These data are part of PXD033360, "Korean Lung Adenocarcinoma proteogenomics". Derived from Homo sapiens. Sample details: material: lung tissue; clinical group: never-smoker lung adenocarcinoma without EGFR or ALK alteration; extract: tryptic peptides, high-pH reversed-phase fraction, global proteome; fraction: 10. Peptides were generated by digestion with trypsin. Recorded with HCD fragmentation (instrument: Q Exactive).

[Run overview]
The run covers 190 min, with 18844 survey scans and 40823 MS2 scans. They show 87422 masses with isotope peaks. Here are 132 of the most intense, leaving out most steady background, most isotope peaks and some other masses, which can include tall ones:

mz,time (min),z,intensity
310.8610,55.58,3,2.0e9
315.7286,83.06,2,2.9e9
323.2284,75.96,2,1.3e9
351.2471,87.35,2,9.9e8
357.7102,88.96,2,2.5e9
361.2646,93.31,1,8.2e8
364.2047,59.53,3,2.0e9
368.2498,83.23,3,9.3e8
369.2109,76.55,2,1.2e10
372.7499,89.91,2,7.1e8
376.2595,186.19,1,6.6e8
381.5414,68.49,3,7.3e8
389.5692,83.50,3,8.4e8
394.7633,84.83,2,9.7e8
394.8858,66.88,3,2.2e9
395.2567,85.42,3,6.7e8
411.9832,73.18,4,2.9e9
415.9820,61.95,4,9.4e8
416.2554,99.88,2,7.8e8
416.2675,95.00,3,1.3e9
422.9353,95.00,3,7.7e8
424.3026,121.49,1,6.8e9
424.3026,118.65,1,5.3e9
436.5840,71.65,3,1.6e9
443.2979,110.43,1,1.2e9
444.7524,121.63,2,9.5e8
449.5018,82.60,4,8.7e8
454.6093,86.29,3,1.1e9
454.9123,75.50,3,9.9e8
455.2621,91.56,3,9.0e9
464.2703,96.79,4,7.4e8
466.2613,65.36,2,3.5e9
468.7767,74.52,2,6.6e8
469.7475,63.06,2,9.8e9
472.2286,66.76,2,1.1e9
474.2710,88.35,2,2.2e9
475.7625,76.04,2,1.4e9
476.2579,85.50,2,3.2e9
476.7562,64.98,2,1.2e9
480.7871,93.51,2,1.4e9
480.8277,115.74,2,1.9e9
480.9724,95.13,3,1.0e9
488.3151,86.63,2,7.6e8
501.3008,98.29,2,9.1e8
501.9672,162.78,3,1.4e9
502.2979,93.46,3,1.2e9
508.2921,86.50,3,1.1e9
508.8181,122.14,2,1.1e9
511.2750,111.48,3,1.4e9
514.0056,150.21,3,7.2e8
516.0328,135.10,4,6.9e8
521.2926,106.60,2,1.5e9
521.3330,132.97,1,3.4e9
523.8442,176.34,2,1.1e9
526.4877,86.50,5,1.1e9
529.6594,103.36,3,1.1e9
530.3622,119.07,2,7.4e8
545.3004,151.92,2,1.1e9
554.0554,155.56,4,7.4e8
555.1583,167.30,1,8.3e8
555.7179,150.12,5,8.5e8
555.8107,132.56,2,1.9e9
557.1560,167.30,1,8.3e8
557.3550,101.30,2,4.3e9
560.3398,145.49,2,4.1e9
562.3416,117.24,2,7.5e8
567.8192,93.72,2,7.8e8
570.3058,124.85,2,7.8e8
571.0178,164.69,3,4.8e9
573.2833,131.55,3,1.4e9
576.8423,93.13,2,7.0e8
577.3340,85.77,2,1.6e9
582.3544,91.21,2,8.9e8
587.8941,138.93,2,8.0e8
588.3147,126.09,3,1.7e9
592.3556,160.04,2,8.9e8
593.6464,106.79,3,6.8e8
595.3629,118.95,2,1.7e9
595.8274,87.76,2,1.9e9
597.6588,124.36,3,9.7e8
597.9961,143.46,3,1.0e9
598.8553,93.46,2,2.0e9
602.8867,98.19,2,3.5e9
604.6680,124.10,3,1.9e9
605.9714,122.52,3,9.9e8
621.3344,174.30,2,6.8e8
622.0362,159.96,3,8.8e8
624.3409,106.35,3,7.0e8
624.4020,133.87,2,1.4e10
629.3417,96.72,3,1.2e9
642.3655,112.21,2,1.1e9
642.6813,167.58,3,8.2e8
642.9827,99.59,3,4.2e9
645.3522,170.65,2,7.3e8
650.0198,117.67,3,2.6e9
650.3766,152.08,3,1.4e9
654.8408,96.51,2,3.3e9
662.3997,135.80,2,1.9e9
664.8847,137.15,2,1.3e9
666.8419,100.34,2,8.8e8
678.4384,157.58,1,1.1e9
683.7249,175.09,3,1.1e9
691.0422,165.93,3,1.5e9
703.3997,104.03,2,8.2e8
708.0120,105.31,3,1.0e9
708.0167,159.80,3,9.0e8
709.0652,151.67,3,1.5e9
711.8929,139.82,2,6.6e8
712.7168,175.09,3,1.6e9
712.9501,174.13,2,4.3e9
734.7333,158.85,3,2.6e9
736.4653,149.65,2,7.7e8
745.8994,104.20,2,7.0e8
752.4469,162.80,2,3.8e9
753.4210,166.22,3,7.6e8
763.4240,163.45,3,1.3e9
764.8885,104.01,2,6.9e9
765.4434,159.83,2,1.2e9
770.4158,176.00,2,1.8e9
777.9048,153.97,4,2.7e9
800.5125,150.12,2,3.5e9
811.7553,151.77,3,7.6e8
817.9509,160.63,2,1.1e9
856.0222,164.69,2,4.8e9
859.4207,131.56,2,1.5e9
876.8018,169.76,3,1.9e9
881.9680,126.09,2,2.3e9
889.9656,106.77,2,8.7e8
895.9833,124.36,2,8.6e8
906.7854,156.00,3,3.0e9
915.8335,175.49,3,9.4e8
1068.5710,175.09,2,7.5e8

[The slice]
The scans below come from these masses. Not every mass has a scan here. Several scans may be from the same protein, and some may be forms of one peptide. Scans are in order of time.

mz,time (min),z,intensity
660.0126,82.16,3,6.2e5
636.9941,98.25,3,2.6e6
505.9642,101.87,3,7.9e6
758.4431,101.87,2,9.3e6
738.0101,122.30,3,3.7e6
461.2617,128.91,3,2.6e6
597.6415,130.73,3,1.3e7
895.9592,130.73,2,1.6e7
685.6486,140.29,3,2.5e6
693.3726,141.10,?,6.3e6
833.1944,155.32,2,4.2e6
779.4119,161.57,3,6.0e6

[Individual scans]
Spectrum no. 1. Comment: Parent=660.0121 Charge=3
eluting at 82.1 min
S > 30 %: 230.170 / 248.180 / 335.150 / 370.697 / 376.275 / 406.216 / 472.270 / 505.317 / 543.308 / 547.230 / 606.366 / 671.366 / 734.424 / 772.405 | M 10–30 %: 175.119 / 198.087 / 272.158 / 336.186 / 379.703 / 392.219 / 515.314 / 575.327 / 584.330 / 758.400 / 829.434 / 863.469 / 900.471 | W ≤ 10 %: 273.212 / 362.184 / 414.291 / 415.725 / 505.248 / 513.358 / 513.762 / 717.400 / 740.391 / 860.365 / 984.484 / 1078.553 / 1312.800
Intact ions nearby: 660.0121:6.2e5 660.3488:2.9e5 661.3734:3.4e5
Marked peaks: 376.275 [y_1 +K(+229.16)] | 505.317 [y_2 +E] | 606.366 [y_3 +T] | 734.424 [y_4 +Q] | 863.469 [y_5 +E] | 1078.553 [y_8 +SGA] | 472.270 [b_3 +(+229.16)-GGQ] | 543.308 [b_4 +A] | 671.366 [b_5 +Q] | 758.400 [b_6 +S] | 829.434 [b_7 +A] | 900.471 [b_8 +A] | 717.400 [y_4-NH3] | 740.391 [b_6-H2O] | 515.314 [a_4] | 230.170 [whole tag]
Best match: (+229.16)-GGQAQSAASGAEQTEK(+229.16) (confident)

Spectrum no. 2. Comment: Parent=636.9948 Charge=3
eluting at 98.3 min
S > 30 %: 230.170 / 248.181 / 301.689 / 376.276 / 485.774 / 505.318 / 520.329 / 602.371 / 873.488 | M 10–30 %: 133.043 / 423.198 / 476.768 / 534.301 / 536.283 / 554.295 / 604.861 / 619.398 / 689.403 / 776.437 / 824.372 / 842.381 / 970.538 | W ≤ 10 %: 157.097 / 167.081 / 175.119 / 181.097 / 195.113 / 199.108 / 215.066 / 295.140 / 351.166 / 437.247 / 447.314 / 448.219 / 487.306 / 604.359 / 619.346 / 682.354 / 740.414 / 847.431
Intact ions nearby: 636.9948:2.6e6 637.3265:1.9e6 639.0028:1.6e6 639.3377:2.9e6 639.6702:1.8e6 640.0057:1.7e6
Marked peaks: 376.276 [y_1 +K(+229.16)] | 505.318 [y_2 +E] | 602.371 [y_3 +P] | 301.689 [y_3++] | 689.403 [y_4 +S] | 776.437 [y_5 +S] | 873.488 [y_6 +P] | 437.247 [y_6++] | 970.538 [y_7 +P] | 485.774 [y_7++] | 534.301 [y_8++ +P] | 554.295 [b_7] | 682.354 [b_8 +Q] | 842.381 [b_9 +C(+57.02)] | 487.306 [y_2-H2O] | 476.768 [y_7-H2O++] | 423.198 [b_6-H2O] | 536.283 [b_7-H2O] | 824.372 [b_9-H2O] | 181.097 [internal PT-H2O] | 195.113 [internal PP] | 199.108 [internal PT] | 133.043 [Imm-C(cam)] | 230.170 [whole tag]
Best match: AGGGPTLQC(+57.02)PPPSSPEK(+229.16) (confident)

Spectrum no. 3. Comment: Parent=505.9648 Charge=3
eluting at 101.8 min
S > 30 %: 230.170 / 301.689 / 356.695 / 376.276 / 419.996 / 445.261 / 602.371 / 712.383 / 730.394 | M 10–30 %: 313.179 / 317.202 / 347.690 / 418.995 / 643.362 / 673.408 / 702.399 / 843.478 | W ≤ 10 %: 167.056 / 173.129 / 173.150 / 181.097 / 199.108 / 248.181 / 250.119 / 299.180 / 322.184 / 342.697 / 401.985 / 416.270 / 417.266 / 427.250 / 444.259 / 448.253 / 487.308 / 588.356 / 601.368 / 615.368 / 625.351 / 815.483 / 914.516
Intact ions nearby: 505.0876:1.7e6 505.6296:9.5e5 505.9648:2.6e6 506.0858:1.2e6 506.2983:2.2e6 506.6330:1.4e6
Marked peaks: 376.276 [y_1 +K(+229.16)] | 602.371 [y_3 +PE] | 301.689 [y_3++] | 673.408 [y_4 +A] | 317.202 [b_1 +(+229.16)-S] | 445.261 [b_2 +Q] | 643.362 [b_4 +PT] | 730.394 [b_5 +S] | 843.478 [b_6 +L] | 914.516 [b_7 +A] | 487.308 [y_2-H2O] | 427.250 [b_2-H2O] | 625.351 [b_4-H2O] | 712.383 [b_5-H2O] | 417.266 [a_2] | 615.368 [a_4] | 702.399 [a_5] | 815.483 [a_6] | 181.097 [internal PT-H2O] | 199.108 [internal PT] | 230.170 [whole tag]
Best match: (+229.16)-SQPTSLAPEK(+229.16) (confident)

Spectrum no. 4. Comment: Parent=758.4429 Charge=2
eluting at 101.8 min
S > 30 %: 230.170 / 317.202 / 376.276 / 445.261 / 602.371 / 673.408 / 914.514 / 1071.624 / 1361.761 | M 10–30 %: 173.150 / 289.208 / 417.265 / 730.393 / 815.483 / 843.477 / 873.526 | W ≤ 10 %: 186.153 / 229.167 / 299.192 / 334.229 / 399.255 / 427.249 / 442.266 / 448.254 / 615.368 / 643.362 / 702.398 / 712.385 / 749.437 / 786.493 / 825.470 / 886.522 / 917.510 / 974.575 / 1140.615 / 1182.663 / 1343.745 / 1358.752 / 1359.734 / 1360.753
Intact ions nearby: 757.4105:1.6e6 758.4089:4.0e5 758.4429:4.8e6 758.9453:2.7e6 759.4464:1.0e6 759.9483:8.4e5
The same neutral mass as scan 3, in a different charge state and at about the same time. Recurring here: scan 3's b_2, b_4, b_5, b_6, b_7, y_1, y_3 and y_4.
Marked peaks: 376.276 [y_1 +K(+229.16)] | 602.371 [y_3 +PE] | 673.408 [y_4 +A] | 786.493 [y_5 +L] | 873.526 [y_6 +S] | 974.575 [y_7 +T] | 1071.624 [y_8 +P] | 317.202 [b_1 +(+229.16)-S] | 445.261 [b_2 +Q] | 643.362 [b_4 +PT] | 730.393 [b_5 +S] | 843.477 [b_6 +L] | 914.514 [b_7 +A] | 1140.615 [b_9 +PE] | 1182.663 [y_9-NH3] | 427.249 [b_2-H2O] | 712.385 [b_5-H2O] | 825.470 [b_6-H2O] | 289.208 [a_1] | 417.265 [a_2] | 615.368 [a_4] | 702.398 [a_5] | 815.483 [a_6] | 886.522 [a_7] | 749.437 [parent-H2O++] | 230.170 [whole tag]
Best match: (+229.16)-SQPTSLAPEK(+229.16) (confident)

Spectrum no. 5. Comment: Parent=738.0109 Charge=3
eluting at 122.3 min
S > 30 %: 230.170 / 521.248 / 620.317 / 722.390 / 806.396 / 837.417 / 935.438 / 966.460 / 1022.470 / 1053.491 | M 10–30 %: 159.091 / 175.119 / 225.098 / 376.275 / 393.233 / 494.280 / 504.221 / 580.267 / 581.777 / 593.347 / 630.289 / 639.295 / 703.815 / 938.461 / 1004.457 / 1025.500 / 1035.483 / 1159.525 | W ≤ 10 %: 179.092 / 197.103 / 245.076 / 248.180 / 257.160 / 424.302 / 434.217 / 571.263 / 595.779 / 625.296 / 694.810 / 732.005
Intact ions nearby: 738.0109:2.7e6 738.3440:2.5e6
Marked peaks: 175.119 [y_1 +R] | 434.217 [y_3 +C(+57.02)V] | 521.248 [y_4 +S] | 620.317 [y_5 +V] | 806.396 [y_6 +W] | 935.438 [y_7 +E] | 1022.470 [y_8 +S] | 1159.525 [y_9 +H] | 580.267 [y_9++] | 393.233 [b_1 +(+229.16)-Y] | 494.280 [b_2 +T] | 593.347 [b_3 +V] | 722.390 [b_4 +Q(+0.98)] | 837.417 [b_5 +D] | 966.460 [b_6 +E] | 1053.491 [b_7 +S] | 595.779 [b_8++ +H] | 639.295 [b_9++ +S] | 703.815 [b_10++ +E] | 257.160 [y_2-NH3] | 504.221 [y_4-NH3] | 1004.457 [y_8-H2O] | 571.263 [y_9-H2O++] | 1035.483 [b_7-H2O] | 630.289 [b_9-H2O++] | 694.810 [b_10-H2O++] | 938.461 [a_6] | 1025.500 [a_7] | 732.005 [parent-H2O+++] | 197.103 [internal SH-CO] | 225.098 [internal SH] | 245.076 [internal Q(+0.98)D] | 159.091 [Imm-W] | 230.170 [whole tag]
Best match: (+229.16)-YTVQ(+0.98)DESHSEWVSC(+57.02)VR (confident)

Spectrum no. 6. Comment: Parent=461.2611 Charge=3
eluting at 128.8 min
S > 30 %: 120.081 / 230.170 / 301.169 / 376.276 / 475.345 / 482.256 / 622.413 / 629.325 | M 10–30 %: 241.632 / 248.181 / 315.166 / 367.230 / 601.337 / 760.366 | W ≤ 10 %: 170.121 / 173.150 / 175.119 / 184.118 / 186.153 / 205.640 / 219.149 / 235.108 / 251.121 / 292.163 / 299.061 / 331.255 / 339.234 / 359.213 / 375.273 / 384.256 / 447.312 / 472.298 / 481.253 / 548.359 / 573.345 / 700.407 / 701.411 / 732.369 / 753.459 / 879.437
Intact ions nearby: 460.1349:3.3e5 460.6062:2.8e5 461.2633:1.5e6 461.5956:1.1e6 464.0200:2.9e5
Marked peaks: 376.276 [y_1 +K(+229.16)] | 475.345 [y_2 +V] | 622.413 [y_3 +F] | 753.459 [y_4 +M] | 367.230 [b_1 +(+229.16)-H] | 184.118 [b_1++] | 482.256 [b_2 +D] | 241.632 [b_2++] | 629.325 [b_3 +F] | 315.166 [b_3++] | 760.366 [b_4 +M] | 339.234 [a_1] | 732.369 [a_4] | 120.081 [Imm-F] | 230.170 [whole tag]
Best match: (+229.16)-HDFMFVK(+229.16) (confident)

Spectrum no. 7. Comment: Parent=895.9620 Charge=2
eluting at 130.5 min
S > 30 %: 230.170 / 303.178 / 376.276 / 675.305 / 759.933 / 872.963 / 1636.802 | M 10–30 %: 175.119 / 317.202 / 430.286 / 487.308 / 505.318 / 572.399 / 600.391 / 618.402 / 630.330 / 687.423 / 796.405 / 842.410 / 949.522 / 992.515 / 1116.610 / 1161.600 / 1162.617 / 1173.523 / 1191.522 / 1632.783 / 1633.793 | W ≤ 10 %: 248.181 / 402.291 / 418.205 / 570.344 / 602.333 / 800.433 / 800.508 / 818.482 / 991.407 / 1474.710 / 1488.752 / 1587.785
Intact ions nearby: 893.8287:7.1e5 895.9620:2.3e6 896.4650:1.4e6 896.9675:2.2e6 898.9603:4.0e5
Marked peaks: 175.119 [y_1 +R] | 303.178 [y_3 +AG] | 418.205 [y_4 +D] | 675.305 [y_6 +QE] | 991.407 [y_10] | 1191.522 [y_12 +SL] | 1474.710 [y_15 +LGL] | 317.202 [b_1 +(+229.16)-S] | 430.286 [b_2 +L] | 487.308 [b_3 +G] | 600.391 [b_4 +L] | 687.423 [b_5 +S] | 800.508 [b_6 +L] | 1116.610 [b_10] | 1173.523 [y_12-H2O] | 402.291 [a_2] | 572.399 [a_4] | 230.170 [whole tag]
Best match: (+229.16)-SLGLSLSGGDQEDAGR (confident)

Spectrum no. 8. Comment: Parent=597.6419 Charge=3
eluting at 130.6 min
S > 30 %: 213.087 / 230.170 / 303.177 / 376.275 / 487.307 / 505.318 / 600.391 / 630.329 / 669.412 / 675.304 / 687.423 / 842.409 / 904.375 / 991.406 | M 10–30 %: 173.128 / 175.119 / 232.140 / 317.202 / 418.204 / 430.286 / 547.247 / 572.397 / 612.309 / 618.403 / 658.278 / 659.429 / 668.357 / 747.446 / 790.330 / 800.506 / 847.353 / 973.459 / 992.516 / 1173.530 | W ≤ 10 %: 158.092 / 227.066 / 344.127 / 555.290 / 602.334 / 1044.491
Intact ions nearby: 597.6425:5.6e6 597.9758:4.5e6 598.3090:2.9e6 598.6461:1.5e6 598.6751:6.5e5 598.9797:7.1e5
Same neutral mass as scan 7, in a different charge state and at about the same time. Shared peaks include scan 7's b_4, b_5, b_6, y_1, y_3, y_4, y_6 and y_10.
Marked peaks: 175.119 [y_1 +R] | 232.140 [y_2 +G] | 303.177 [y_3 +A] | 418.204 [y_4 +D] | 547.247 [y_5 +E] | 675.304 [y_6 +Q] | 790.330 [y_7 +D] | 847.353 [y_8 +G] | 904.375 [y_9 +G] | 991.406 [y_10 +S] | 317.202 [b_1 +(+229.16)-S] | 430.286 [b_2 +L] | 487.307 [b_3 +G] | 600.391 [b_4 +L] | 687.423 [b_5 +S] | 800.506 [b_6 +L] | 158.092 [y_1-NH3] | 658.278 [y_6-NH3] | 669.412 [b_5-H2O] | 572.397 [a_4] | 659.429 [a_5] | 230.170 [whole tag]
Best match: (+229.16)-SLGLSLSGGDQEDAGR (confident)

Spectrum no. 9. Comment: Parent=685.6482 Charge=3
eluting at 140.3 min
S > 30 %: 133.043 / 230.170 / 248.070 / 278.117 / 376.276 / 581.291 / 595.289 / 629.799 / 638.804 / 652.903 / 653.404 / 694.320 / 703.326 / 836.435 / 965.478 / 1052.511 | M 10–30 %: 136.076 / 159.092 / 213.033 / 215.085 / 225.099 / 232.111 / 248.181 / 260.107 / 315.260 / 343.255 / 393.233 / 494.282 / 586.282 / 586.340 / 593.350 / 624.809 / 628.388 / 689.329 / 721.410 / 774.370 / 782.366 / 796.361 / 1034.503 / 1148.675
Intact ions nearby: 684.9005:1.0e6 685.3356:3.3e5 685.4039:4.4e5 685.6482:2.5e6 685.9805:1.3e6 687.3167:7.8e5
Compared with scan 5, this peptide measures about 157.09 Da lighter. Shared peaks include scan 5's b_1, b_2 and b_3.
Marked peaks: 278.117 [y_2 +C(+57.02)V] | 393.233 [b_1 +(+229.16)-Y] | 494.282 [b_2 +T] | 593.350 [b_3 +V] | 721.410 [b_4 +Q] | 836.435 [b_5 +D] | 965.478 [b_6 +E] | 1052.511 [b_7 +S] | 595.289 [b_8++ +H] | 638.804 [b_9++ +S] | 703.326 [b_10++ +E] | 796.361 [b_11++ +W] | 260.107 [y_2-H2O] | 1034.503 [b_7-H2O] | 586.282 [b_8-H2O++] | 629.799 [b_9-H2O++] | 694.320 [b_10-H2O++] | 225.099 [internal SH] | 248.070 [internal SC(+57.02)] | 133.043 [Imm-C(cam)] | 136.076 [Imm-Y] | 159.092 [Imm-W] | 230.170 [whole tag]
Best match: (+229.16)-YTVQDESHSEWVSC(+57.02)V (confident)

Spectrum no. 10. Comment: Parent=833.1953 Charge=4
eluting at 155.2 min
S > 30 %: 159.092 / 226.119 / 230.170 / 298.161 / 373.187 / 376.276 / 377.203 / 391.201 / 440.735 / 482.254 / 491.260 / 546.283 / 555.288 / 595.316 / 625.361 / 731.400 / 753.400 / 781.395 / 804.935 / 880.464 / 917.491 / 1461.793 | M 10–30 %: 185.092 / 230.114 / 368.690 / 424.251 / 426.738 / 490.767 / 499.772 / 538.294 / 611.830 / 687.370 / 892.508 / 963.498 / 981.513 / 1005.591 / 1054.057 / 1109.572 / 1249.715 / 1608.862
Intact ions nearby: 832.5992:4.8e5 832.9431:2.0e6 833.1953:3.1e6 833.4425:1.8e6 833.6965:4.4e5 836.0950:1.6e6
Marked peaks: 376.276 [y_1 +K(+229.16)] | 892.508 [y_6] | 1005.591 [y_7 +L] | 1249.715 [y_9 +MI] | 625.361 [y_9++] | 1461.793 [y_11 +PD] | 731.400 [y_11++] | 1608.862 [y_12 +F] | 804.935 [y_12++] | 917.491 [y_14++ +PQ] | 1054.057 [y_17++ +ATT] | 424.251 [b_2 +(+229.16)-GH] | 538.294 [b_3 +N] | 595.316 [b_4 +G] | 298.161 [b_4++] | 781.395 [b_5 +W] | 391.201 [b_5++] | 880.464 [b_6 +V] | 440.735 [b_6++] | 981.513 [b_7 +T] | 491.260 [b_7++] | 1109.572 [b_8 +Q] | 555.288 [b_8++] | 611.830 [b_9++ +I] | 963.498 [b_7-H2O] | 482.254 [b_7-H2O++] | 546.283 [b_8-H2O++] | 753.400 [a_5] | 226.119 [internal PQ] | 230.114 [internal TQ] | 373.187 [internal PQF] | 159.092 [Imm-W] | 230.170 [whole tag]
Best match: (+229.16)-GHNGWVTQIATTPQFPDMILSASRDK(+229.16) with an M+1 precursor (confident)

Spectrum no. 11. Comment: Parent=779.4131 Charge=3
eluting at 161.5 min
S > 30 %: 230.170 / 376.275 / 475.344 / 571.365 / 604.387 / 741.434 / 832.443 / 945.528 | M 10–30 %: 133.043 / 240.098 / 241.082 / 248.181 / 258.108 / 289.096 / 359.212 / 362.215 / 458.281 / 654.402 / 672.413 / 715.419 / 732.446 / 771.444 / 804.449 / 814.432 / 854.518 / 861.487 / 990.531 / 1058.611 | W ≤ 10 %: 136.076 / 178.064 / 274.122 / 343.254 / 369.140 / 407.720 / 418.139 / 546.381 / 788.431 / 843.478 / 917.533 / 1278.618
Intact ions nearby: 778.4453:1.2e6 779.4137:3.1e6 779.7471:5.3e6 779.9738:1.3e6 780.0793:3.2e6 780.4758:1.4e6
Marked peaks: 376.275 [y_1 +K(+229.16)] | 475.344 [y_2 +V] | 604.387 [y_3 +E] | 732.446 [y_4 +Q] | 861.487 [y_5 +E] | 990.531 [y_6 +E] | 1278.618 [y_8 +C(+57.02)Q] | 359.212 [b_1 +(+229.16)-E] | 458.281 [b_2 +V] | 571.365 [b_3 +L] | 672.413 [b_4 +T] | 832.443 [b_5 +C(+57.02)] | 945.528 [b_6 +I] | 1058.611 [b_7 +L] | 715.419 [y_4-NH3] | 843.478 [y_5-H2O] | 654.402 [b_4-H2O] | 814.432 [b_5-H2O] | 804.449 [a_5] | 917.533 [a_6] | 240.098 [internal QE-H2O] | 258.108 [internal QE] | 274.122 [internal C(+57.02)I] | 289.096 [internal C(+57.02)Q] | 418.139 [internal C(+57.02)QE] | 133.043 [Imm-C(cam)] | 230.170 [whole tag]
Best match: (+229.16)-EVLTC(+57.02)ILC(+57.02)QEEQEVK(+229.16) (confident)

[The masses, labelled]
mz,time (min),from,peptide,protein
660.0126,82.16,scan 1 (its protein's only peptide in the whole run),(+229.16)-GGQAQSAASGAEQTEK(+229.16),ZBTB17 (rests on one peptide)
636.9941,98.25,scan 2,AGGGPTLQC(+57.02)PPPSSPEK(+229.16),MBOAT7
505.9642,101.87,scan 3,(+229.16)-SQPTSLAPEK(+229.16),MBOAT7
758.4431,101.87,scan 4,(+229.16)-SQPTSLAPEK(+229.16),MBOAT7
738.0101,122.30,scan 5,(+229.16)-YTVQ(+0.98)DESHSEWVSC(+57.02)VR,RACK1
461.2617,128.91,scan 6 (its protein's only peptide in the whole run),(+229.16)-HDFMFVK(+229.16),DPP8 (rests on one peptide)
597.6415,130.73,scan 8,(+229.16)-SLGLSLSGGDQEDAGR,NAGK
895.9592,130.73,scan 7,(+229.16)-SLGLSLSGGDQEDAGR,NAGK
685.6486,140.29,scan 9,(+229.16)-YTVQDESHSEWVSC(+57.02)V,RACK1
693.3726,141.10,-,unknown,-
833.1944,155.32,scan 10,(+229.16)-GHNGWVTQIATTPQFPDMILSASRDK(+229.16) with an M+1 precursor,RACK1
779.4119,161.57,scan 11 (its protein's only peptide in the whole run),(+229.16)-EVLTC(+57.02)ILC(+57.02)QEEQEVK(+229.16),UBR1 (rests on one peptide)

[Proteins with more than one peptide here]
- Scans 2, 3 and 4: 2 peptides of Membrane-bound acylglycerophosphatidylinositol O-acyltransferase MBOAT7 (MBOAT7, Q96N66). These scans cover residues 272-288 and 459-468 of its 472 residues.
- Scans 5, 9 and 10: 3 peptides of Small ribosomal subunit protein RACK1 (RACK1, P63244). These scans cover residues 13-38 and 140-155 of its 317 residues.